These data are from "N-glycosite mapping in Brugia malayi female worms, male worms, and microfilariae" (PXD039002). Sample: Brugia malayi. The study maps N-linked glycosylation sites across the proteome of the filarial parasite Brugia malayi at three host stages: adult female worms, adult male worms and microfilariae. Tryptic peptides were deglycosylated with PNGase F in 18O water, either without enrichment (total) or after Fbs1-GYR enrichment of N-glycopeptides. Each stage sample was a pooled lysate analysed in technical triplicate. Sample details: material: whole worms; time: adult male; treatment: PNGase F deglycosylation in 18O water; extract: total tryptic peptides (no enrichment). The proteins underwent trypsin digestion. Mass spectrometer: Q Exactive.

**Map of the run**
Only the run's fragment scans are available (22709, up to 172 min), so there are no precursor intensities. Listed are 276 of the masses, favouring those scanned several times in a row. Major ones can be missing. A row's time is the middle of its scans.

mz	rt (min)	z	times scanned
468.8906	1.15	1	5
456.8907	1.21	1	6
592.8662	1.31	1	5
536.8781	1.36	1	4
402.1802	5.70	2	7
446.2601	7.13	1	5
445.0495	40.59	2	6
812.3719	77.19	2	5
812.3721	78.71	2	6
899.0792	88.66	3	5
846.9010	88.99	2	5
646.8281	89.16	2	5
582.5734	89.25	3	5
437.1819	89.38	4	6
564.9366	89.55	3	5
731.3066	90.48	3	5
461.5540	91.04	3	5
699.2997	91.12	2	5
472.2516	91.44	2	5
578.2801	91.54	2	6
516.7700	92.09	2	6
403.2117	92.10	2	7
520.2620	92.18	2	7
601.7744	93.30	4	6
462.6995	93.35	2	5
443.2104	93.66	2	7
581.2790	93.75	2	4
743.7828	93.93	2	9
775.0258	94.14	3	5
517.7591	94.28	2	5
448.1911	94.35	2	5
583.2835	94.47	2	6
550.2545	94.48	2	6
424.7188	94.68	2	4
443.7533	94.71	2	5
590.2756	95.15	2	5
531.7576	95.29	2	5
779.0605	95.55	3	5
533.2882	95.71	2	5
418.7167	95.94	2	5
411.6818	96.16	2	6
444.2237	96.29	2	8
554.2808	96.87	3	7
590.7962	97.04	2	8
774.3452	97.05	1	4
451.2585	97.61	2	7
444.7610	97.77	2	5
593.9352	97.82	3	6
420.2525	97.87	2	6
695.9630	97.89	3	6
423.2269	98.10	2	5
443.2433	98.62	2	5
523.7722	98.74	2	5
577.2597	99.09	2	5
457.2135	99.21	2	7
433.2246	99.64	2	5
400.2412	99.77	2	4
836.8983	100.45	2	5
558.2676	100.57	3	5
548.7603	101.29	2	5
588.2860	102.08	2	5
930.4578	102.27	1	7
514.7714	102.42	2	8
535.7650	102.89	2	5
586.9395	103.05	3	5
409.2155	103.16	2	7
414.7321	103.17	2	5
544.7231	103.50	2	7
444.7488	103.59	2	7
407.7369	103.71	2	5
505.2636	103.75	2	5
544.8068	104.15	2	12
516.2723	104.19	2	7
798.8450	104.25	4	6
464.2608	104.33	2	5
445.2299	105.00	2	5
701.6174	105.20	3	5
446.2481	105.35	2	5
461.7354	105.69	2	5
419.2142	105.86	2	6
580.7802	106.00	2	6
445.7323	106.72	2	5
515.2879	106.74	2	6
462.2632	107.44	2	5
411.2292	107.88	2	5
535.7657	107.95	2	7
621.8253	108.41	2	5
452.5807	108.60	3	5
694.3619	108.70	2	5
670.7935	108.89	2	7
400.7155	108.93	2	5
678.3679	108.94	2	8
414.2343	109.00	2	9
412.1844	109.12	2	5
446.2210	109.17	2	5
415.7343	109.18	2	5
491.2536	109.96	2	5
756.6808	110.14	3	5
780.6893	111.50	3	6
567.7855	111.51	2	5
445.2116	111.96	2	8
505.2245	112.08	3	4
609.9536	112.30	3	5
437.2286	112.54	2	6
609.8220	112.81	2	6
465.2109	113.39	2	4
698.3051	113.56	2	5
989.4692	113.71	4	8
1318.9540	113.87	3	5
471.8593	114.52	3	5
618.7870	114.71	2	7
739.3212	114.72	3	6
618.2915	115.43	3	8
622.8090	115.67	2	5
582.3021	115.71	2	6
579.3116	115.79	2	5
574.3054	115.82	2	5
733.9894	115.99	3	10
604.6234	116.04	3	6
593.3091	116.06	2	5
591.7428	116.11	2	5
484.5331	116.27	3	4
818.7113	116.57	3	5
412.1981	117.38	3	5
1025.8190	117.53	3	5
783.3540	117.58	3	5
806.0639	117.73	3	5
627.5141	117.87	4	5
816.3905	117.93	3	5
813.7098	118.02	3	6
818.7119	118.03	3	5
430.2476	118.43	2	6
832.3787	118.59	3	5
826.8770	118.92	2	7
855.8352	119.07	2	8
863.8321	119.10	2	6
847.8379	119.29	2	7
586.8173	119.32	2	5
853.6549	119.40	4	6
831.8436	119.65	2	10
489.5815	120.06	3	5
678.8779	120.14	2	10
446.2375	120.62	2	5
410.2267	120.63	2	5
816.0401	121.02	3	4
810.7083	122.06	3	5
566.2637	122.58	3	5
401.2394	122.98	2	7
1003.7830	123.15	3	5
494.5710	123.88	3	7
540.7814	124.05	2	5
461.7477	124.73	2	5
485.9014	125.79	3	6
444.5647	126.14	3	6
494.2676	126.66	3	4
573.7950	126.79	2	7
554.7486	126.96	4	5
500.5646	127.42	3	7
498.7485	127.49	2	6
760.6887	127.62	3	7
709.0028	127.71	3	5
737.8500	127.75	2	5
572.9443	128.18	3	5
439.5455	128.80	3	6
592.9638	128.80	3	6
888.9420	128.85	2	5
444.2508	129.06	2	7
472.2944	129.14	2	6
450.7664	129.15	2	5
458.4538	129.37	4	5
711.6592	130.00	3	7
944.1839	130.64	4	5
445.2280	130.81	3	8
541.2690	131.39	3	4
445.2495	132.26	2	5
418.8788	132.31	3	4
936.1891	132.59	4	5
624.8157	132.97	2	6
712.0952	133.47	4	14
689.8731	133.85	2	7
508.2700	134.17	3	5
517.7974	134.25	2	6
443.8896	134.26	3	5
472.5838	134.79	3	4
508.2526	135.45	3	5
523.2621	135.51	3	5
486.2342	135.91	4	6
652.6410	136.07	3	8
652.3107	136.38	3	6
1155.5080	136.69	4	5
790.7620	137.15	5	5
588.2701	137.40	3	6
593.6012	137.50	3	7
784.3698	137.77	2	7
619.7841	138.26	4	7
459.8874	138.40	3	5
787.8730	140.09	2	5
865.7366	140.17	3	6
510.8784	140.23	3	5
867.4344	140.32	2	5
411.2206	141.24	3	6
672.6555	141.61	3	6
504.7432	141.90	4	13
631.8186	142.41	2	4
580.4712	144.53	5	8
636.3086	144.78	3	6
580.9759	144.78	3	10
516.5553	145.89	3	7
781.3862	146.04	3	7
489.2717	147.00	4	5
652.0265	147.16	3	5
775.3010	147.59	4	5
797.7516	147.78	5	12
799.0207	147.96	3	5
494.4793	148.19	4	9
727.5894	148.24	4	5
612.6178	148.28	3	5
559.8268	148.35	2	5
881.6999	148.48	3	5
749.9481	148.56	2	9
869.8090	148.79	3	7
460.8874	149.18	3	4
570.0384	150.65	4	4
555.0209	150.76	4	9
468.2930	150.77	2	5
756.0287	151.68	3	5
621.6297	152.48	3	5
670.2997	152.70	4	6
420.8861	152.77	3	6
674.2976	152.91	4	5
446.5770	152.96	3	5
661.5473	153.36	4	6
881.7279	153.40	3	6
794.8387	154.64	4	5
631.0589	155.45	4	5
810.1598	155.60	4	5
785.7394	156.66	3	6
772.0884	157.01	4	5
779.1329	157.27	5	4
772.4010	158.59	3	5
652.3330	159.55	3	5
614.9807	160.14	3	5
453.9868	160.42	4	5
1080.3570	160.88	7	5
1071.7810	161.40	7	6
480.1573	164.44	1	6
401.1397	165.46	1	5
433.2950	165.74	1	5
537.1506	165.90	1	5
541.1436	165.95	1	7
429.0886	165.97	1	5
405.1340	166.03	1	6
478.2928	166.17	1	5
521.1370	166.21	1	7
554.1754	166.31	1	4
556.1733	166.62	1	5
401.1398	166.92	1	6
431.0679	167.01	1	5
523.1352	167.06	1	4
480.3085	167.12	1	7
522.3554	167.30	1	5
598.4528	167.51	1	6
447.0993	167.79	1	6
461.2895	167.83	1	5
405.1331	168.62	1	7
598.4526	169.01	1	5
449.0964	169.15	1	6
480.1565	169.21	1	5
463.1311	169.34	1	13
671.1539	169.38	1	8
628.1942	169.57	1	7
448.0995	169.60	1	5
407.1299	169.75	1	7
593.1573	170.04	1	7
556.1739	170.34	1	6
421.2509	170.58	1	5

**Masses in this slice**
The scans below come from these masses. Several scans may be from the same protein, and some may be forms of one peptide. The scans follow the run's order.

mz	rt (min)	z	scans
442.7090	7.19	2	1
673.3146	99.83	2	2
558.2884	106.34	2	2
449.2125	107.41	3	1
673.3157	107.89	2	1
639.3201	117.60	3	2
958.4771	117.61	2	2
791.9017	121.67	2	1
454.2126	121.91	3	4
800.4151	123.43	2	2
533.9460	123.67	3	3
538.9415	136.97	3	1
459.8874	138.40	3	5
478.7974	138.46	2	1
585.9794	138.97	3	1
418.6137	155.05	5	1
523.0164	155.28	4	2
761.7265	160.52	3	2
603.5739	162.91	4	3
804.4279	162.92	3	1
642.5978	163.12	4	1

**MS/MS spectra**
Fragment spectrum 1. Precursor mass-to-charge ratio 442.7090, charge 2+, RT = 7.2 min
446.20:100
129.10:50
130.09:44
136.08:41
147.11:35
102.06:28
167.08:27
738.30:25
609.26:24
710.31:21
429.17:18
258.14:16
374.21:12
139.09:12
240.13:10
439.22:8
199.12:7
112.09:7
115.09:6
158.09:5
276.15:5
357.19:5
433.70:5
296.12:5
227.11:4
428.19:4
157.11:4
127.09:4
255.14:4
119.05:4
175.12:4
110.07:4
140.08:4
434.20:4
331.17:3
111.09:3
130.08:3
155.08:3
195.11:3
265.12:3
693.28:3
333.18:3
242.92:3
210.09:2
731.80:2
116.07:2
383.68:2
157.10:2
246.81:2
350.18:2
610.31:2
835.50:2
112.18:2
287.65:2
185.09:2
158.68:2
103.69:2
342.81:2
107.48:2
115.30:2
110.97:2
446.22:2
Proposed peptide: RSSDYEK [secure]
From: BMA-MYO-3 (Bma-myo-3, A0A1P6BIP7)
Fragment matches:
y1 147.11
y2 276.15
y3 439.22
b3 331.17
b4 446.20
b5 609.26
b6 738.30
y1-H2O 129.10
y1-NH3 130.09
y2-H2O 258.14
b2-NH3 227.11
b4-H2O 428.19
b4-NH3 429.17
a6 710.31
precursor-H2O²⁺ 433.70
precursor-NH3²⁺ 434.20
imm. E 102.06
imm. R-NH3 112.09
imm. Y 136.08

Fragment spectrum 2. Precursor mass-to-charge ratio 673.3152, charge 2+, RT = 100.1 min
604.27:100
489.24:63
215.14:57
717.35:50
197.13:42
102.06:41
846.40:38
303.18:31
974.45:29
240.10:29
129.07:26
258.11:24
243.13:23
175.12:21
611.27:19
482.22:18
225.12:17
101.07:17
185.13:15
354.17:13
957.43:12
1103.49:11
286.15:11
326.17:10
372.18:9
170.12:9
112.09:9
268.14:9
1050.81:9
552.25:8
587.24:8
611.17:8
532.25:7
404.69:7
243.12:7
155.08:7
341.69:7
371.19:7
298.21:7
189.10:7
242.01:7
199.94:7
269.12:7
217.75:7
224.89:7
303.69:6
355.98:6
Proposed peptide: ELEQELDGEQR [secure]
From: BMA-MYO-3 (Bma-myo-3, A0A1P6BIP7)
Fragment matches:
y1 175.12
y2 303.18
y4 489.24
y5 604.27
y6 717.35
y7 846.40
y8 974.45
y9 1103.49
y9²⁺ 552.25
b2 243.13
b3 372.18
y2-NH3 286.15
y5-NH3 587.24
y8-NH3 957.43
b2-H2O 225.12
b3-H2O 354.17
b4-H2O 482.22
b5-H2O 611.27
a1 102.06
a2 215.14
internal EQ-H2O 240.10
internal EQ 258.11
internal LEQ 371.19
imm. Q 101.07
imm. R-NH3 112.09

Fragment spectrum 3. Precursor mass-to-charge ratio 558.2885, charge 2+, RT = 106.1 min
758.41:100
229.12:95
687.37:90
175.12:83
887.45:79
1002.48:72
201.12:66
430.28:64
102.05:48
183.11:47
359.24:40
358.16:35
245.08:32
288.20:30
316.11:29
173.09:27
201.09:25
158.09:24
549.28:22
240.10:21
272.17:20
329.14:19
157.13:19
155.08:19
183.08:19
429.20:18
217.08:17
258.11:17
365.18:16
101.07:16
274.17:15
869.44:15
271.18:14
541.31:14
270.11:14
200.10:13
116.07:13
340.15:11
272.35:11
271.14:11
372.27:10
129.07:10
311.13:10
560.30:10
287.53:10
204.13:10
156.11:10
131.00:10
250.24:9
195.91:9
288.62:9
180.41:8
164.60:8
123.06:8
Proposed peptide: LDEAEQAALR [secure]
From: BMA-MYO-3 (Bma-myo-3, A0A1P6BIP7)
Fragment matches:
y1 175.12
y2 288.20
y3 359.24
y4 430.28
y6 687.37
y7 758.41
y8 887.45
y9 1002.48
b2 229.12
b3 358.16
b4 429.20
y1-NH3 158.09
y2-NH3 271.18
y5-NH3 541.31
y8-H2O 869.44
b3-H2O 340.15
a2 201.12
precursor-H2O²⁺ 549.28
internal EA-CO 173.09
internal EA-H2O 183.08
internal QA 200.10
internal EA 201.09
internal DE-CO 217.08
internal EQ-H2O 240.10
internal DE 245.08
internal EQ 258.11
internal QAA 271.14
internal AEQ-H2O 311.13
internal DEA 316.11
internal AEQ 329.14
imm. Q 101.07
imm. E 102.05

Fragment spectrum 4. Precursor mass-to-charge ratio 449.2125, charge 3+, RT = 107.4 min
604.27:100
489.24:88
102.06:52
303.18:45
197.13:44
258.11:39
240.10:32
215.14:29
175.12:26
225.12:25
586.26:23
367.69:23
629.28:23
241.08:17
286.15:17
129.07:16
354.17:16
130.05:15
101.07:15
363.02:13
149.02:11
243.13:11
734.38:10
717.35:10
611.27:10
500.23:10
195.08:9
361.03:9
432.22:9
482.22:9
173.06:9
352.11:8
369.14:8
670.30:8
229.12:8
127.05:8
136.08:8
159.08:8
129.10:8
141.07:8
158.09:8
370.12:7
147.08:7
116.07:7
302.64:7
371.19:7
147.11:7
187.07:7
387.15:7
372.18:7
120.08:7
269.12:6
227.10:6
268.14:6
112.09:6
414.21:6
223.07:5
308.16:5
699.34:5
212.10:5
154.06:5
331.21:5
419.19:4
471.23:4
The same neutral mass as scan 2, in a different charge state, but 7 min later. Shared peaks include scan 2's b2, b3, y1, y2, y4, y5 and y6.
Proposed peptide: ELEQELDGEQR [secure]
From: BMA-MYO-3 (Bma-myo-3, A0A1P6BIP7)
Fragment matches:
y1 175.12
y2 303.18
y3 432.22
y4 489.24
y5 604.27
y5²⁺ 302.64
y6 717.35
b2 243.13
b3 372.18
b4 500.23
b5 629.28
y1-NH3 158.09
y2-NH3 286.15
y3-H2O 414.21
y4-H2O 471.23
y5-H2O 586.26
y6-H2O 699.34
b2-H2O 225.12
b3-H2O 354.17
b4-H2O 482.22
b5-H2O 611.27
a1 102.06
a2 215.14
internal GE-CO 159.08
internal DG 173.06
internal GE 187.07
internal LD 229.12
internal EQ-H2O 240.10
internal EQ 258.11
internal EQE-H2O 369.14
internal LEQ 371.19
internal EQE 387.15
imm. Q 101.07
imm. R-NH3 112.09

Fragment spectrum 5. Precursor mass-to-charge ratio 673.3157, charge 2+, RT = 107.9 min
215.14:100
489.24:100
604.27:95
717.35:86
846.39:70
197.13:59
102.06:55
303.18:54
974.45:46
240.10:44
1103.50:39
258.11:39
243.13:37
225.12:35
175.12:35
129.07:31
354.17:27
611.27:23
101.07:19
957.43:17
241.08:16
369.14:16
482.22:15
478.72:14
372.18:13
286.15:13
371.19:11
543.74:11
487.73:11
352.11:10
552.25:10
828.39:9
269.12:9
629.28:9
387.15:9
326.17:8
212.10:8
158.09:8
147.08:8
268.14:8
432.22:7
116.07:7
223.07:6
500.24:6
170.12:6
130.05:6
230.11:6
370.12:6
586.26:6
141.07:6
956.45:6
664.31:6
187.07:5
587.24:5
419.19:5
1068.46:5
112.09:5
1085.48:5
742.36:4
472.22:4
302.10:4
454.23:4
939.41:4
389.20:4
The same precursor as scan 2, but 8 min later. Recurring here: that scan's y2, y4, y5, y6, y7, y8, y9 and y9²⁺.
Proposed peptide: ELEQELDGEQR [secure]
From: BMA-MYO-3 (Bma-myo-3, A0A1P6BIP7)
Fragment matches:
y1 175.12
y2 303.18
y3 432.22
y4 489.24
y5 604.27
y6 717.35
y7 846.39
y8 974.45
y8²⁺ 487.73
y9 1103.50
y9²⁺ 552.25
b2 243.13
b3 372.18
b4 500.24
b5 629.28
b6 742.36
y1-NH3 158.09
y2-NH3 286.15
y4-NH3 472.22
y5-H2O 586.26
y5-NH3 587.24
y7-H2O 828.39
y8-H2O 956.45
y8-NH3 957.43
y8-H2O²⁺ 478.72
y9-H2O 1085.48
y9-NH3²⁺ 543.74
b2-H2O 225.12
b3-H2O 354.17
b4-H2O 482.22
b5-H2O 611.27
a1 102.06
a2 215.14
precursor-H2O²⁺ 664.31
internal GE 187.07
internal EQ-CO 230.11
internal EQ-H2O 240.10
internal EQ 258.11
internal DGE 302.10
internal EQE-H2O 369.14
internal LEQ 371.19
internal EQE 387.15
imm. Q 101.07
imm. R-NH3 112.09

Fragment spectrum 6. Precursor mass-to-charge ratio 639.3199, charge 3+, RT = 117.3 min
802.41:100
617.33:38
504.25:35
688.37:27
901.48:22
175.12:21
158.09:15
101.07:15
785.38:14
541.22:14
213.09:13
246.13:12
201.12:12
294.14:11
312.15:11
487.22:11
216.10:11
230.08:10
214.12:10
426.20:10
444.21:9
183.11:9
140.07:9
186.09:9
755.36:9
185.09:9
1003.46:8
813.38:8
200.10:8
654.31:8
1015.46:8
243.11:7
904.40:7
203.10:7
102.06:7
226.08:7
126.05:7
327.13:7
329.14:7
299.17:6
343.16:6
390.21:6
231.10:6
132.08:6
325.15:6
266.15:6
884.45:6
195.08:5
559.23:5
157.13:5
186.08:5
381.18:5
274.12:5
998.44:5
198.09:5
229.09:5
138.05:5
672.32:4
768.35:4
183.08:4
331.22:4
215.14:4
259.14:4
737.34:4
Proposed peptide: ETVNDLTNQVNAINNTR [secure]
From: BMA-MYO-3 (Bma-myo-3, A0A1P6BIP7)
Fragment matches:
y1 175.12
y3 390.21
y4 504.25
y5 617.33
y6 688.37
y7 802.41
y8 901.48
b2 231.10
b4 444.21
b5 559.23
b6 672.32
b9 1015.46
y1-NH3 158.09
y2-NH3 259.14
y4-NH3 487.22
y7-NH3 785.38
y8-NH3 884.45
b2-H2O 213.09
b3-H2O 312.15
b4-H2O 426.20
b5-H2O 541.22
b6-H2O 654.31
b7-H2O 755.36
b9-NH3 998.44
a1 102.06
a2 203.10
internal TV-H2O 183.11
internal NA 186.09
internal TN-H2O 198.09
internal TV 201.12
internal VN 214.12
internal LT 215.14
internal TN 216.10
internal NN 229.09
internal ND 230.08
internal NQ 243.11
internal NAI 299.17
internal VND 329.14
internal NDL 343.16
imm. Q 101.07

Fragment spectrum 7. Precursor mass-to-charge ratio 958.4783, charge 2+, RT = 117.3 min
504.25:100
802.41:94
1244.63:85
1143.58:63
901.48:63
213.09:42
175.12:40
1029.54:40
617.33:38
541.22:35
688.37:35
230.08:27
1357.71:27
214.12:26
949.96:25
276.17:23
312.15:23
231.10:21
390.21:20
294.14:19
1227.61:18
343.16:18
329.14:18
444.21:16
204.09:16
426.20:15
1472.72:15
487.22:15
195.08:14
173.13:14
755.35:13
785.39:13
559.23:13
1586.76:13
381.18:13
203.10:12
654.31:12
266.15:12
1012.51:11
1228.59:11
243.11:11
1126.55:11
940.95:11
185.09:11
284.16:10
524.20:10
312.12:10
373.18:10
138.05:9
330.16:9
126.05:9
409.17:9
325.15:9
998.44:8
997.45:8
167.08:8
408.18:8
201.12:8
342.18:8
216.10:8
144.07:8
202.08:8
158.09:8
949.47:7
The same neutral mass as scan 6, at another charge and at about the same time. Shared peaks include that scan's b5, y1, y3, y4, y5, y6, y7 and y8.
Proposed peptide: ETVNDLTNQVNAINNTR [secure]
From: BMA-MYO-3 (Bma-myo-3, A0A1P6BIP7)
Fragment matches:
y1 175.12
y2 276.17
y3 390.21
y4 504.25
y5 617.33
y6 688.37
y7 802.41
y8 901.48
y9 1029.54
y10 1143.58
y11 1244.63
y12 1357.71
b2 231.10
b3 330.16
b4 444.21
b5 559.23
y1-NH3 158.09
y3-NH3 373.18
y4-NH3 487.22
y7-NH3 785.39
y9-NH3 1012.51
y10-NH3 1126.55
y11-NH3 1227.61
b2-H2O 213.09
b3-H2O 312.15
b4-H2O 426.20
b5-H2O 541.22
b6-H2O 654.31
b7-H2O 755.35
b9-H2O 997.45
b9-NH3 998.44
a2 203.10
precursor-H2O²⁺ 949.47
precursor-NH3²⁺ 949.96
internal TV-CO 173.13
internal TV 201.12
internal ND-CO 202.08
internal VN 214.12
internal TN 216.10
internal ND 230.08
internal NQ 243.11
internal VND 329.14
internal NQV 342.18
internal NDL 343.16

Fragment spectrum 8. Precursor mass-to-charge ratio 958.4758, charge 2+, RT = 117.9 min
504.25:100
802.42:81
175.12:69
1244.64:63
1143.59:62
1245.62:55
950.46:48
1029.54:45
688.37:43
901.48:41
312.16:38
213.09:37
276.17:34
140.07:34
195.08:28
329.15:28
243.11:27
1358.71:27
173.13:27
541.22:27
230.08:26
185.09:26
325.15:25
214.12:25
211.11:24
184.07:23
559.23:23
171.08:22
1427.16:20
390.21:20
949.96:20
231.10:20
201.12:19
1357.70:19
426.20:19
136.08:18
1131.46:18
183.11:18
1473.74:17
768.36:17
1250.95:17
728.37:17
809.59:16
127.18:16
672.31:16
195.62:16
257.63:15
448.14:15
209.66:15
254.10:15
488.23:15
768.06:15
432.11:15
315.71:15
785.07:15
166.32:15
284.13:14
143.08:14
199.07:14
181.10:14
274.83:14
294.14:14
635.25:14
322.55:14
The same neutral mass as scan 6, in a different charge state. The peaks in common include scan 6's b5, b6, y1, y3, y4, y6, y7 and y8.
Proposed peptide: ETVNDLTNQVNAINNTR [secure]
From: BMA-MYO-3 (Bma-myo-3, A0A1P6BIP7)
Fragment matches:
y1 175.12
y2 276.17
y3 390.21
y4 504.25
y6 688.37
y7 802.42
y8 901.48
y9 1029.54
y10 1143.59
y11 1244.64
y12 1357.70
b2 231.10
b5 559.23
b6 672.31
y13-NH3²⁺ 728.37
b2-H2O 213.09
b3-H2O 312.16
b4-H2O 426.20
b5-H2O 541.22
precursor-NH3²⁺ 949.96
internal TV-CO 173.13
internal TV-H2O 183.11
internal TV 201.12
internal VN 214.12
internal ND 230.08
internal NQ 243.11
internal VND 329.15
y12 iso1 1358.71

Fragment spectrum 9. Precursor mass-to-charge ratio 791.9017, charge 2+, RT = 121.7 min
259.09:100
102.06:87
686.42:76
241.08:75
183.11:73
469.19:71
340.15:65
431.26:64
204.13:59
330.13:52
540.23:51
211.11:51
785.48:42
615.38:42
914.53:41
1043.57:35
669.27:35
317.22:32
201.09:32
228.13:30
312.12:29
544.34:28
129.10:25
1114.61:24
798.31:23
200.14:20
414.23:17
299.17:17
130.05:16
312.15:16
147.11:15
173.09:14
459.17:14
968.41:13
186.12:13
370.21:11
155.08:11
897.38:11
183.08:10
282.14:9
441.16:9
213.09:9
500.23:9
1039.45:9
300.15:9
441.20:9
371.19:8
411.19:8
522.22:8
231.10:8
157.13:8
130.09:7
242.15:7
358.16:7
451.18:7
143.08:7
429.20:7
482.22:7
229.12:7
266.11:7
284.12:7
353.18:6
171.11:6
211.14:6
Proposed peptide: [Gln->pyro-Glu]-QVEEAEEVAAINLGK [secure]
From: BMA-MYO-3 (Bma-myo-3, A0A1P6BIP7)
Fragment matches:
y1 147.11
y2 204.13
y3 317.22
y4 431.26
y5 544.34
y6 615.38
y7 686.42
y8 785.48
y9 914.53
y10 1043.57
y11 1114.61
b2 211.11
b3 340.15
b4 469.19
b5 540.23
b6 669.27
b7 798.31
b8 897.38
b9 968.41
b10 1039.45
y1-H2O 129.10
y1-NH3 130.09
y2-H2O 186.12
y4-NH3 414.23
b4-H2O 451.18
b5-H2O 522.22
a2 183.11
a3 312.15
a4 441.20
internal AA 143.08
internal VA 171.11
internal EA-CO 173.09
internal EA-H2O 183.08
internal IN-CO 200.14
internal EA 201.09
internal IN 228.13
internal VE 229.12
internal EE-CO 231.10
internal EE-H2O 241.08
internal VAA 242.15
internal EE 259.09
internal EVA-H2O 282.14
internal AIN 299.17
internal EVA 300.15
internal EEA-H2O 312.12
internal EEA 330.13
internal VEE 358.16
internal AAIN 370.21
internal EVAA 371.19
internal VEEA 429.20
internal EEAE 459.17
imm. E 102.06

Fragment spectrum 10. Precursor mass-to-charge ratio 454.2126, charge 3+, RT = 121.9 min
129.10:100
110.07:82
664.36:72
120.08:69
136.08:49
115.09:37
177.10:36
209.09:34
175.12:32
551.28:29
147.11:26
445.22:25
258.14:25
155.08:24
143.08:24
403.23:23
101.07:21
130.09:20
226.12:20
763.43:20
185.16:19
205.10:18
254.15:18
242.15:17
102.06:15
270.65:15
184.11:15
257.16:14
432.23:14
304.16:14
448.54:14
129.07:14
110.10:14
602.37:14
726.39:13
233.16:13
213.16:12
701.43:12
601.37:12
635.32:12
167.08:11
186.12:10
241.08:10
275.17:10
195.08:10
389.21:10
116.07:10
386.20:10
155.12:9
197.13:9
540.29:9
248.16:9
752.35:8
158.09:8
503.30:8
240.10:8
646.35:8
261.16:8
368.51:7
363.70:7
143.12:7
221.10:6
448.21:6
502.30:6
Proposed peptide: [Gln->pyro-Glu]-QEQEHSVHVER [secure]
From: BMA-MYO-3 (Bma-myo-3, A0A1P6BIP7)
Fragment matches:
y1 175.12
y2 304.16
y3 403.23
y4 540.29
y4²⁺ 270.65
y6 726.39
y6²⁺ 363.70
y7²⁺ 432.23
b2 241.08
y1-NH3 158.09
y3-NH3 386.20
precursor-H2O³⁺ 448.21
precursor-NH3³⁺ 448.54
imm. Q 101.07
imm. E 102.06
imm. H 110.07
Probable second peptide in the scan: AAVLFEQK [z=2] - b2 143.08, y1 147.11, b3 242.15, y2 275.17, y4 551.28, y5 664.36, y6 763.43

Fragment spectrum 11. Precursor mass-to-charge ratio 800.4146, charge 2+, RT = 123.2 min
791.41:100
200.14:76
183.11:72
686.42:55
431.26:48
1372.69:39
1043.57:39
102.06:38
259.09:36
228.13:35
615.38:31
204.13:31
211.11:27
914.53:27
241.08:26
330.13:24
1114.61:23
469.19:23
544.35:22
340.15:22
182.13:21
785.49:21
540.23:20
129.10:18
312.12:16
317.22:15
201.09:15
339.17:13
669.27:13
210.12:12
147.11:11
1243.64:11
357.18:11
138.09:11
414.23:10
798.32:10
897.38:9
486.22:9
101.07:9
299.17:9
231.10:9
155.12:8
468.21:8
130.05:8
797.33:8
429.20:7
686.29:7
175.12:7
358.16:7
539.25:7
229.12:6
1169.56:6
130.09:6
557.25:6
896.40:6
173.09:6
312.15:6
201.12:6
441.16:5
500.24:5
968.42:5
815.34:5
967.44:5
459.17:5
Compared with scan 9, this peptide measures about 17.03 Da heavier. Shared peaks include scan 9's y4, y5, y6, y7, y8, y9, y10 and y11. Shifted by that mass: that scan's b2 to 228.13, b3 to 357.18, b4 to 486.22, b5 to 557.25, b6 to 686.29.
Proposed peptide: QVEEAEEVAAINLGK [secure]
From: BMA-MYO-3 (Bma-myo-3, A0A1P6BIP7)
Fragment matches:
y1 147.11
y2 204.13
y3 317.22
y4 431.26
y5 544.35
y6 615.38
y7 686.42
y8 785.49
y9 914.53
y10 1043.57
y11 1114.61
y12 1243.64
y13 1372.69
b2 228.13
b3 357.18
b4 486.22
b5 557.25
b6 686.29
b7 815.34
b11 1169.56
y1-H2O 129.10
y1-NH3 130.09
y4-NH3 414.23
b2-H2O 210.12
b2-NH3 211.11
b3-H2O 339.17
b3-NH3 340.15
b4-H2O 468.21
b4-NH3 469.19
b5-H2O 539.25
b5-NH3 540.23
b6-NH3 669.27
b7-H2O 797.33
b7-NH3 798.32
b8-H2O 896.40
b8-NH3 897.38
b9-H2O 967.44
b9-NH3 968.42
a1 101.07
a2 200.14
precursor-H2O²⁺ 791.41
internal EA-CO 173.09
internal EA 201.09
internal VE-CO 201.12
internal VE 229.12
internal EE-CO 231.10
internal EE-H2O 241.08
internal EE 259.09
internal AIN 299.17
internal EEA-H2O 312.12
internal EEA 330.13
internal VEE 358.16
internal VEEA 429.20
internal EEAE 459.17
imm. E 102.06

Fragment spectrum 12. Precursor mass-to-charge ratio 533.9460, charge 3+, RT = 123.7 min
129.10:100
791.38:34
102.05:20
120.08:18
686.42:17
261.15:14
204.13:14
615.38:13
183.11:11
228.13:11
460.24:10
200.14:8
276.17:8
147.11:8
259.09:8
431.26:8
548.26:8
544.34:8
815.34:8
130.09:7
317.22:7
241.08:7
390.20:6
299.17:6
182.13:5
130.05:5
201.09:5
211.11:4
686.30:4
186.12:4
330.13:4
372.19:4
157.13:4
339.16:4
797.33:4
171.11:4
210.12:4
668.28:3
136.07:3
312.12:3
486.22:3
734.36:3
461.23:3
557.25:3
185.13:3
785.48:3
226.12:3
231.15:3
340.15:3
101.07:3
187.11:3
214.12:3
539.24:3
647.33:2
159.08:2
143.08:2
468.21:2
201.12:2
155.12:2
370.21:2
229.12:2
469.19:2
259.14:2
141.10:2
Same neutral mass as scan 11, at another charge. Shared peaks include that scan's y1, y2, y3, y4, y5, y6, y7 and y8.
Proposed peptide: QVEEAEEVAAINLGK [secure]
From: BMA-MYO-3 (Bma-myo-3, A0A1P6BIP7)
Fragment matches:
y1 147.11
y2 204.13
y3 317.22
y4 431.26
y5 544.34
y6 615.38
y7 686.42
y8 785.48
b2 228.13
b4 486.22
b5 557.25
b6 686.30
b7 815.34
y1-H2O 129.10
y1-NH3 130.09
y2-H2O 186.12
y2-NH3 187.11
b2-H2O 210.12
b2-NH3 211.11
b3-H2O 339.16
b3-NH3 340.15
b4-H2O 468.21
b4-NH3 469.19
b5-H2O 539.24
b6-H2O 668.28
b7-H2O 797.33
a1 101.07
a2 200.14
internal AIN 299.17
internal EEA-H2O 312.12
internal EEA 330.13
internal AAIN 370.21
imm. E 102.05
Probable second peptide in the scan: FKGSVSAEGGK [z=2] - y3 261.15, b2 276.17, y4 390.20, y5 461.23, y6 548.26, y7 647.33, y8 734.36, y9 791.38

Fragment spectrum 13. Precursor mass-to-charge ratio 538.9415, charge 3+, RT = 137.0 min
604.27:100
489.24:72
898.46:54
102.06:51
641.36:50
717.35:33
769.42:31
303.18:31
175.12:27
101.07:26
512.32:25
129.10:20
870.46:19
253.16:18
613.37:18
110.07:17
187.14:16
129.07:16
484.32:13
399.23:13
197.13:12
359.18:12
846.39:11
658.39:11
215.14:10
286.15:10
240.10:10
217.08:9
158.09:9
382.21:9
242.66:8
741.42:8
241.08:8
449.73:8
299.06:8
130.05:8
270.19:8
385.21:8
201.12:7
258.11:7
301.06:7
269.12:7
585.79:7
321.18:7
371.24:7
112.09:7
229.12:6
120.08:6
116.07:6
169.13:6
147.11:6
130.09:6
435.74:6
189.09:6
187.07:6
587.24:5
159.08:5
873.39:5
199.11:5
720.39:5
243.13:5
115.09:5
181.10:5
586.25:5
Compared with scan 5, the neutral mass is about 269.19 Da heavier. The peaks in common include scan 5's y1, y2, y4, y5, y6 and y7. Shifted by that mass: scan 5's b2 to 512.32 (b4 here), b3 to 641.36 (b5 here), b4 to 769.42 (b6 here), b5 to 898.46 (b7 here).
Proposed peptide: IRELEQELDGEQR [secure]
From: BMA-MYO-3 (Bma-myo-3, A0A1P6BIP7)
Fragment matches:
y1 175.12
y2 303.18
y4 489.24
y5 604.27
y6 717.35
y6²⁺ 359.18
y7 846.39
b2 270.19
b3 399.23
b4 512.32
b5 641.36
b5²⁺ 321.18
b6 769.42
b6²⁺ 385.21
b7 898.46
b7²⁺ 449.73
y1-NH3 158.09
y2-NH3 286.15
y5-H2O 586.25
y5-NH3 587.24
b2-NH3 253.16
b3-NH3 382.21
a3 371.24
a4 484.32
a5 613.37
a6 741.42
a7 870.46
internal GE-CO 159.08
internal GE 187.07
internal LD-CO 201.12
internal EL-CO 215.14
internal LD 229.12
internal EQ-H2O 240.10
internal EL 243.13
internal EQ 258.11
imm. Q 101.07
imm. E 102.06
imm. R-NH3 112.09

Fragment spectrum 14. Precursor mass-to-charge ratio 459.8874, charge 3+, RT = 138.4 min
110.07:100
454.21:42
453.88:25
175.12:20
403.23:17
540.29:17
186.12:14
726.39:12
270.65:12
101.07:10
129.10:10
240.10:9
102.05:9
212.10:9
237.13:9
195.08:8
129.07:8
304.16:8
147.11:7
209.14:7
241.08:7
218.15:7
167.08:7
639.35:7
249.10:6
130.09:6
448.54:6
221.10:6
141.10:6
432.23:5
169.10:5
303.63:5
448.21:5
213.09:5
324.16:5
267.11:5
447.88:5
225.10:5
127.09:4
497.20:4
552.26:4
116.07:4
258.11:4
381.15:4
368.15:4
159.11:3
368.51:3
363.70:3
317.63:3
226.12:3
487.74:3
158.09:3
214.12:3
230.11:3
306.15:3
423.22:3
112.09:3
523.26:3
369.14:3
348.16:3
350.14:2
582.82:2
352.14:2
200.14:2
Against scan 10, this peptide measures about 17.02 Da heavier. The peaks in common include scan 10's y1, y2, y3, y4, y4²⁺, y6, y6²⁺ and y7²⁺. Shifted by that mass: that scan's b2 to 258.11.
Proposed peptide: QEQEHSVHVER [secure]
From: BMA-MYO-3 (Bma-myo-3, A0A1P6BIP7)
Fragment matches:
y1 175.12
y2 304.16
y3 403.23
y4 540.29
y4²⁺ 270.65
y5 639.35
y6 726.39
y6²⁺ 363.70
y7²⁺ 432.23
b2 258.11
y1-NH3 158.09
y4-NH3 523.26
y7-H2O²⁺ 423.22
y8-H2O²⁺ 487.74
y9-NH3²⁺ 552.26
b2-H2O 240.10
b2-NH3 241.08
b3-H2O 368.15
b3-NH3 369.14
b4-H2O 497.20
b5-H2O²⁺ 317.63
a1 101.07
a2 230.11
precursor-H2O³⁺ 453.88
precursor-NH3³⁺ 454.21
internal VH-CO 209.14
internal HS 225.10
internal VH 237.13
internal EH-H2O 249.10
internal EH 267.11
internal HSV-H2O 306.15
internal HSV 324.16
imm. E 102.05
imm. H 110.07
imm. R-NH3 112.09

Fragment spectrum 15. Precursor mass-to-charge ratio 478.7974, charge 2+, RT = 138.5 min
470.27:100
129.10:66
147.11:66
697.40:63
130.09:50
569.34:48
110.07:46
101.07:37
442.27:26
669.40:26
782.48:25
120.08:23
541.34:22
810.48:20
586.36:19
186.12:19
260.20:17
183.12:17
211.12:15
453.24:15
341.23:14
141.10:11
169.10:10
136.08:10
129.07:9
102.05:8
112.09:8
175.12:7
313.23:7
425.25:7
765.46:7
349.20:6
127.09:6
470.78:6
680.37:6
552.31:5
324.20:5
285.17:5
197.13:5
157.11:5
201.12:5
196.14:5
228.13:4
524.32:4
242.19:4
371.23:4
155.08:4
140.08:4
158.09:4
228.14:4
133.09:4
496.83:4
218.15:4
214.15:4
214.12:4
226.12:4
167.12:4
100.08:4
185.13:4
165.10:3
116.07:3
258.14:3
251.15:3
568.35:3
Proposed peptide: RALEVQIK [secure]
From: BMA-MYO-3 (Bma-myo-3, A0A1P6BIP7)
Fragment matches:
y1 147.11
y2 260.20
b2 228.14
b3 341.23
b4 470.27
b5 569.34
b5²⁺ 285.17
b6 697.40
b6²⁺ 349.20
b7 810.48
y1-H2O 129.10
y1-NH3 130.09
y2-H2O 242.19
y3-NH3 371.23
b2-NH3 211.12
b3-NH3 324.20
b4-NH3 453.24
b5-NH3 552.31
b6-NH3 680.37
a3 313.23
a4 442.27
a5 541.34
a6 669.40
a7 782.48
internal AL 185.13
internal VQ 228.13
imm. Q 101.07
imm. E 102.05
imm. R-NH3 112.09

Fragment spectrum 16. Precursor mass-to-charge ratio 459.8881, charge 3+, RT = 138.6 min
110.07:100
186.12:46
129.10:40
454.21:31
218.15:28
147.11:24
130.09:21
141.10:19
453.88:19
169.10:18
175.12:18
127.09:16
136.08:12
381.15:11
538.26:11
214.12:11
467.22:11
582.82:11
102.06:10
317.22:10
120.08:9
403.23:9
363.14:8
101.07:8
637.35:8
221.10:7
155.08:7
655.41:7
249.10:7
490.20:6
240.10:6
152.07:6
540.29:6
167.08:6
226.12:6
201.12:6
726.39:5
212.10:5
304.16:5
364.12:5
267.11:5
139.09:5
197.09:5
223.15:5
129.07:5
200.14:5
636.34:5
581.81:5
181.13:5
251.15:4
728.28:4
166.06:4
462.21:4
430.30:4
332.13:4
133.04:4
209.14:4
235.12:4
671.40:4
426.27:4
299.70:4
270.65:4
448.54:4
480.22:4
Same precursor as scan 14 and at about the same time. Recurring here: scan 14's y1, y2, y3, y4, y4²⁺ and y6.
Proposed peptide: QEQEHSVHVER [secure]
From: BMA-MYO-3 (Bma-myo-3, A0A1P6BIP7)
Fragment matches:
y1 175.12
y2 304.16
y3 403.23
y4 540.29
y4²⁺ 270.65
y6 726.39
b2-H2O 240.10
a1 101.07
precursor-H2O³⁺ 453.88
precursor-NH3³⁺ 454.21
imm. E 102.06
imm. H 110.07

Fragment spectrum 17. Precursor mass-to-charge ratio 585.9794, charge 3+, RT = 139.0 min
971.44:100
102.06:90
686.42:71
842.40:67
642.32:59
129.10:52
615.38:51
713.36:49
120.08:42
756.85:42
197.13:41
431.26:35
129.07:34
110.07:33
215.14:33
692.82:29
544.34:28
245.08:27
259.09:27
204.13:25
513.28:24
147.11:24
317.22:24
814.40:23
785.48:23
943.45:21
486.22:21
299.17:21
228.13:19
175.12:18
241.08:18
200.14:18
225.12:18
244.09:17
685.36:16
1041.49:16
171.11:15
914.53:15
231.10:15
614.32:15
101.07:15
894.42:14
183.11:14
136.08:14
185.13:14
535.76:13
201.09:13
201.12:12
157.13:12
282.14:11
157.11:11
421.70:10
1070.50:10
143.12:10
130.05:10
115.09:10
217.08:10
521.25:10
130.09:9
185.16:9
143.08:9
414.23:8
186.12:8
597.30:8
Against scan 12, the neutral mass is about 156.10 Da heavier. Shared peaks include scan 12's y1, y2, y3, y4, y5, y6, y7 and y8. Shifted by that mass: that scan's b4 to 642.32 (b5 here), b5 to 713.36 (b6 here), b6 to 842.40 (b7 here), b7 to 971.44 (b8 here).
Proposed peptide: RQVEEAEEVAAINLGK [secure]
From: BMA-MYO-3 (Bma-myo-3, A0A1P6BIP7)
Fragment matches:
y1 147.11
y2 204.13
y3 317.22
y4 431.26
y5 544.34
y6 615.38
y7 686.42
y8 785.48
y9 914.53
b4 513.28
b5 642.32
b6 713.36
b7 842.40
b7²⁺ 421.70
b8 971.44
b8²⁺ 486.22
b9 1070.50
b9²⁺ 535.76
y1-H2O 129.10
y1-NH3 130.09
y2-H2O 186.12
y4-NH3 414.23
a5 614.32
a6 685.36
a7 814.40
a8 943.45
internal AA-CO 115.09
internal AA 143.08
internal VA-CO 143.12
internal AI-CO 157.13
internal VA 171.11
internal AI 185.13
internal QV-CO 200.14
internal EA 201.09
internal QV 228.13
internal EE-CO 231.10
internal EE-H2O 241.08
internal EE 259.09
internal AIN 299.17
imm. Q 101.07
imm. E 102.06

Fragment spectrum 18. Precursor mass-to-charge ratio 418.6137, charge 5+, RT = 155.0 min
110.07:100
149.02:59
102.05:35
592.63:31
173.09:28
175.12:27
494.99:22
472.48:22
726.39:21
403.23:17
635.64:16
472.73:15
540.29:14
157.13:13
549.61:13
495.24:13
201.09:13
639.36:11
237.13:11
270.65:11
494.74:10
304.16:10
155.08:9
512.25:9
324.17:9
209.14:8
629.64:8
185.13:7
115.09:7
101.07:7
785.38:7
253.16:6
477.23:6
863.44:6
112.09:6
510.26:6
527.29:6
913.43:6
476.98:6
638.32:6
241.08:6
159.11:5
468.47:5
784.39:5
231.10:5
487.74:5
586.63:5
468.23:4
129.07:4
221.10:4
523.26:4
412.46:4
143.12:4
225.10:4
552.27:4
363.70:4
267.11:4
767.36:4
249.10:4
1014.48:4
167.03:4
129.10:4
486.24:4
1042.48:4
Compared with scan 16, the neutral mass is about 711.39 Da heavier. Recurring here: that scan's y1, y2, y3, y4, y4²⁺ and y6.
Proposed peptide: LAEELRQEQEHSVHVER [secure]
From: BMA-MYO-3 (Bma-myo-3, A0A1P6BIP7)
Fragment matches:
y1 175.12
y2 304.16
y3 403.23
y4 540.29
y4²⁺ 270.65
y5 639.36
y6 726.39
y6²⁺ 363.70
y7 863.44
y13³⁺ 549.61
y14³⁺ 592.63
y15³⁺ 635.64
b2 185.13
y4-NH3 523.26
y8-H2O²⁺ 487.74
a2 157.13
internal AE-CO 173.09
internal AE 201.09
internal VH-CO 209.14
internal HS 225.10
internal VH 237.13
internal EH-H2O 249.10
internal EH 267.11
internal HSV 324.17
internal ELRQ 527.29
imm. Q 101.07
imm. E 102.05
imm. H 110.07
imm. R-NH3 112.09

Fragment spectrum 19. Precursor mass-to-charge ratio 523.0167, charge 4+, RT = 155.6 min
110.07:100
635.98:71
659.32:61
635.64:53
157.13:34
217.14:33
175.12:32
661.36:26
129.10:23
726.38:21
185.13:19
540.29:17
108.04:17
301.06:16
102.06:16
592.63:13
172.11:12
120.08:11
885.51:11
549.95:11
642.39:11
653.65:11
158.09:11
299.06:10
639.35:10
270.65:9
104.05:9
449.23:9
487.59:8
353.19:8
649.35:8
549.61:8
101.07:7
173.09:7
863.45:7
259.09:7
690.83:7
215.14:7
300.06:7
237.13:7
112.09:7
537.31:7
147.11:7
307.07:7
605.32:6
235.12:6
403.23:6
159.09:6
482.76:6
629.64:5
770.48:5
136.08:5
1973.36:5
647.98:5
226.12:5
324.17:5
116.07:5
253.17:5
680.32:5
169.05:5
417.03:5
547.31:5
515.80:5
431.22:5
Same neutral mass as scan 18, in a different charge state. Shared peaks include that scan's y4, y4²⁺, y5, y6, y7, y13³⁺, y14³⁺ and y15³⁺.
Proposed peptide: LAEELRQEQEHSVHVER [secure]
From: BMA-MYO-3 (Bma-myo-3, A0A1P6BIP7)
Fragment matches:
y1 175.12
y3 403.23
y4 540.29
y4²⁺ 270.65
y5 639.35
y6 726.38
y7 863.45
y13³⁺ 549.61
y14³⁺ 592.63
y15³⁺ 635.64
y16³⁺ 659.32
b2 185.13
y1-NH3 158.09
y11-H2O²⁺ 680.32
a2 157.13
internal VH 237.13
internal EE 259.09
internal HSV 324.17
imm. Q 101.07
imm. E 102.06
imm. H 110.07
imm. R-NH3 112.09
y13³⁺ iso1 549.95
y15³⁺ iso1 635.98

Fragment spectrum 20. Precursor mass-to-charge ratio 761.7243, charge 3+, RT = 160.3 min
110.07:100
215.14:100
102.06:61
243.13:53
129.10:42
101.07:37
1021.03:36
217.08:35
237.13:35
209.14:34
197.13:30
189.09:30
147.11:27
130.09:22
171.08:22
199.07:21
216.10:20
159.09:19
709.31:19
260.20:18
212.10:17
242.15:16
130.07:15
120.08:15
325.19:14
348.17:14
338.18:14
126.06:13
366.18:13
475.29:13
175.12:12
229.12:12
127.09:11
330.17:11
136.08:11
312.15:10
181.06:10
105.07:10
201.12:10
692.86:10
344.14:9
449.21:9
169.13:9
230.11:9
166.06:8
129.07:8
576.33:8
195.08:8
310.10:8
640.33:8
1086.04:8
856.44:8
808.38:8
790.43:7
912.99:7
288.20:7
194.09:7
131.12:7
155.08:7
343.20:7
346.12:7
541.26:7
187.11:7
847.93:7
Proposed peptide: LESELQTVHVELDDVTSQLK [probable]
From: BMA-MYO-3 (Bma-myo-3, A0A1P6BIP7)
Fragment matches:
y1 147.11
y2 260.20
y4 475.29
y5 576.33
y7 790.43
y15²⁺ 856.44
y16²⁺ 912.99
y18²⁺ 1021.03
b2 243.13
b3 330.17
y1-H2O 129.10
y1-NH3 130.09
y15-NH3²⁺ 847.93
b3-H2O 312.15
a2 215.14
internal LQT-H2O 325.19
internal TVH 338.18
internal LQT 343.20
internal LDD 344.14
internal ESE 346.12
internal HVE-H2O 348.17
internal HVE 366.18
imm. Q 101.07
imm. E 102.06
imm. H 110.07

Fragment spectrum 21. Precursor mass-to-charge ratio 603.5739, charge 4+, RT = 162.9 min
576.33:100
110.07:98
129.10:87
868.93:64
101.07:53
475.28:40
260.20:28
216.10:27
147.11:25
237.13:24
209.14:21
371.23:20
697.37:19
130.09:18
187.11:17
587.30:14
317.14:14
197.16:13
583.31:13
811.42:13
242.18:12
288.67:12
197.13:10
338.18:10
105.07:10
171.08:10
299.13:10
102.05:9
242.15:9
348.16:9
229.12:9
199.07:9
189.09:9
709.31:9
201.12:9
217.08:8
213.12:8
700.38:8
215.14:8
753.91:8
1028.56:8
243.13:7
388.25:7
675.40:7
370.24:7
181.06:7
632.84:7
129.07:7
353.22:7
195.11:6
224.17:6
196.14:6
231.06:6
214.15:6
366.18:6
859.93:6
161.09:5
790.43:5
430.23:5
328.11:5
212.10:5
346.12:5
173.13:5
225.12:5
Relative to scan 20, this peptide measures about 128.12 Da heavier. Shared peaks include scan 20's y1, y2, y4, y5 and y7.
Proposed peptide: KLESELQTVHVELDDVTSQLK [secure]
From: BMA-MYO-3 (Bma-myo-3, A0A1P6BIP7)
Fragment matches:
y1 147.11
y2 260.20
y3 388.25
y4 475.28
y5 576.33
y5²⁺ 288.67
y6 675.40
y7 790.43
b2 242.18
b3 371.23
b5 587.30
b6 700.38
b9 1028.56
b10²⁺ 583.31
b11²⁺ 632.84
b12²⁺ 697.37
b13²⁺ 753.91
b14²⁺ 811.42
b15²⁺ 868.93
y1-H2O 129.10
y1-NH3 130.09
y3-H2O 370.24
b2-H2O 224.17
b3-H2O 353.22
b15-H2O²⁺ 859.93
internal TS-CO 161.09
internal TS-H2O 171.08
internal TV-CO 173.13
internal TS 189.09
internal ES-H2O 199.07
internal TV 201.12
internal VH-CO 209.14
internal LQ-CO 214.15
internal LE-CO 215.14
internal SQ 216.10
internal ES 217.08
internal LE-H2O 225.12
internal VE 229.12
internal DD 231.06
internal VH 237.13
internal LQ 242.15
internal LE 243.13
internal TSQ-H2O 299.13
internal TSQ 317.14
internal ESE-H2O 328.11
internal TVH 338.18
internal ESE 346.12
internal HVE-H2O 348.16
internal HVE 366.18
internal TSQL 430.23
imm. Q 101.07
imm. E 102.05
imm. H 110.07

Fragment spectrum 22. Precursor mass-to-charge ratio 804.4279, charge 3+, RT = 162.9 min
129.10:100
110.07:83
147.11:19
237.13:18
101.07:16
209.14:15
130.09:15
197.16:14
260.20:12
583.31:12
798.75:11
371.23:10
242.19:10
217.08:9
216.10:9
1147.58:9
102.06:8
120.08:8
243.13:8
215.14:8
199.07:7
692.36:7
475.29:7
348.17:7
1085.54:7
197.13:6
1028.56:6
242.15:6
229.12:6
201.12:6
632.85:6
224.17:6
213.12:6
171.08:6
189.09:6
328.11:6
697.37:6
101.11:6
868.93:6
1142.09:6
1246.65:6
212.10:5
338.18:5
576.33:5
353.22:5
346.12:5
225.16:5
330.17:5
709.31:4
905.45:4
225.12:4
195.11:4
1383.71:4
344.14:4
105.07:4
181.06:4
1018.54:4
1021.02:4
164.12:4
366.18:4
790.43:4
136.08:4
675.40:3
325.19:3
Same neutral mass as scan 21, in a different charge state and at about the same time. Recurring here: scan 21's b12²⁺, b15²⁺, y1, y2, y4, y5, y6 and y7.
Proposed peptide: KLESELQTVHVELDDVTSQLK [secure]
From: BMA-MYO-3 (Bma-myo-3, A0A1P6BIP7)
Fragment matches:
y1 147.11
y2 260.20
y4 475.29
y5 576.33
y6 675.40
y7 790.43
y8 905.45
y9 1018.54
y10 1147.58
y11 1246.65
y12 1383.71
y12²⁺ 692.36
y18²⁺ 1021.02
y19²⁺ 1085.54
y20²⁺ 1142.09
b2 242.19
b3 371.23
b9 1028.56
b10²⁺ 583.31
b11²⁺ 632.85
b12²⁺ 697.37
b15²⁺ 868.93
y1-H2O 129.10
y1-NH3 130.09
b2-H2O 224.17
b2-NH3 225.16
b3-H2O 353.22
a1 101.11
precursor-NH3³⁺ 798.75
internal TS-H2O 171.08
internal TS 189.09
internal ES-H2O 199.07
internal TV 201.12
internal VH-CO 209.14
internal LE-CO 215.14
internal SQ 216.10
internal ES 217.08
internal LE-H2O 225.12
internal VE 229.12
internal VH 237.13
internal LQ 242.15
internal LE 243.13
internal ESE-H2O 328.11
internal LES 330.17
internal TVH 338.18
internal LDD 344.14
internal ESE 346.12
internal HVE-H2O 348.17
internal HVE 366.18
imm. Q 101.07
imm. E 102.06
imm. H 110.07

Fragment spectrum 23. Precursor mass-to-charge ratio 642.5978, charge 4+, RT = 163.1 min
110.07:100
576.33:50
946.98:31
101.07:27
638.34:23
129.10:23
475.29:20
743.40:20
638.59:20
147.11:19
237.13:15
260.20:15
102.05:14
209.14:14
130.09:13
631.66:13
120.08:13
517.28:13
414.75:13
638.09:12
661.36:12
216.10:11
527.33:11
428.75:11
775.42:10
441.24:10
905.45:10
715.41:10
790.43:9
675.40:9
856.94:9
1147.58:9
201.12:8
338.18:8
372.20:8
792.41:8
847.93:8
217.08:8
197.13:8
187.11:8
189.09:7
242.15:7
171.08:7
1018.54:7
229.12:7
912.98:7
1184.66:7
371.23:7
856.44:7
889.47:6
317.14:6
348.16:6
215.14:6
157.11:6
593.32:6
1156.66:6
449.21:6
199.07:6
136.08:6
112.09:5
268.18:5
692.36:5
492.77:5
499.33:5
Against scan 21, this peptide measures about 156.10 Da heavier. Recurring here: scan 21's y1, y2, y4, y5, y6 and y7. Moved by the same mass, divided by the ion's charge: that scan's b3 to 527.33 (b4 here), b5 to 743.40 (b6 here), b9 to 1184.66 (b10 here), b10²⁺ to 661.36 (b11²⁺ here), b12²⁺ to 775.42 (b13²⁺ here).
Proposed peptide: RKLESELQTVHVELDDVTSQLK [secure]
From: BMA-MYO-3 (Bma-myo-3, A0A1P6BIP7)
Fragment matches:
y1 147.11
y2 260.20
y4 475.29
y5 576.33
y6 675.40
y7 790.43
y8 905.45
y9 1018.54
y10 1147.58
y12²⁺ 692.36
y14²⁺ 792.41
y15²⁺ 856.44
y16²⁺ 912.98
b4 527.33
b6 743.40
b6²⁺ 372.20
b7²⁺ 428.75
b8²⁺ 492.77
b10 1184.66
b11²⁺ 661.36
b11³⁺ 441.24
b13²⁺ 775.42
b13³⁺ 517.28
b15²⁺ 889.47
b15³⁺ 593.32
b16²⁺ 946.98
b16³⁺ 631.66
y1-H2O 129.10
y1-NH3 130.09
y3-NH3 371.23
y15-NH3²⁺ 847.93
b2-NH3 268.18
a4 499.33
a6 715.41
a10 1156.66
precursor-H2O⁴⁺ 638.09
precursor-NH3⁴⁺ 638.34
internal TS-H2O 171.08
internal TS 189.09
internal ES-H2O 199.07
internal TV 201.12
internal VH-CO 209.14
internal SQ 216.10
internal ES 217.08
internal VE 229.12
internal VH 237.13
internal LQ 242.15
internal TSQ 317.14
internal TVH 338.18
imm. Q 101.07
imm. E 102.05
imm. H 110.07
imm. R-NH3 112.09
precursor-NH3⁴⁺ iso1 638.59
y15²⁺ iso1 856.94

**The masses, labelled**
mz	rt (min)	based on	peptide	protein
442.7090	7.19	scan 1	RSSDYEK	Bma-myo-3
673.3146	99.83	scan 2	ELEQELDGEQR	Bma-myo-3
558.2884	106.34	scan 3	LDEAEQAALR	Bma-myo-3
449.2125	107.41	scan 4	ELEQELDGEQR	Bma-myo-3
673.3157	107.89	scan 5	ELEQELDGEQR	Bma-myo-3
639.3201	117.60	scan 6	ETVNDLTNQVNAINNTR	Bma-myo-3
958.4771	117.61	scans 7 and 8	ETVNDLTNQVNAINNTR	Bma-myo-3
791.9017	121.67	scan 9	[Gln->pyro-Glu]-QVEEAEEVAAINLGK	Bma-myo-3
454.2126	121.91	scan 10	[Gln->pyro-Glu]-QEQEHSVHVER	Bma-myo-3
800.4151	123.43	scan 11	QVEEAEEVAAINLGK	Bma-myo-3
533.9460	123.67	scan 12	QVEEAEEVAAINLGK	Bma-myo-3
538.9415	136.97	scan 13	IRELEQELDGEQR	Bma-myo-3
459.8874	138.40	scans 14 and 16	QEQEHSVHVER	Bma-myo-3
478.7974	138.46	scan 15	RALEVQIK	Bma-myo-3
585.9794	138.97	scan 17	RQVEEAEEVAAINLGK	Bma-myo-3
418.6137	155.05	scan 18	LAEELRQEQEHSVHVER	Bma-myo-3
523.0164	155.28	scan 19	LAEELRQEQEHSVHVER	Bma-myo-3
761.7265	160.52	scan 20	LESELQTVHVELDDVTSQLK	Bma-myo-3
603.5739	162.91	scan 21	KLESELQTVHVELDDVTSQLK	Bma-myo-3
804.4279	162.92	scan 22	KLESELQTVHVELDDVTSQLK	Bma-myo-3
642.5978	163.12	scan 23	RKLESELQTVHVELDDVTSQLK	Bma-myo-3

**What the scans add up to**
- Scans 1, 2, 3, 4, 5, 6, 7, 8, 9, 10, 11, 12, 13, 14, 15, 16, 17, 18, 19, 20, 21, 22 and 23: 13 peptides of BMA-MYO-3 (Bma-myo-3, A0A1P6BIP7). These scans cover residues 1725-1763, 1779-1795, 1798-1805, 1811-1820, 1833-1852 and 1894-1909 of its 1965 residues.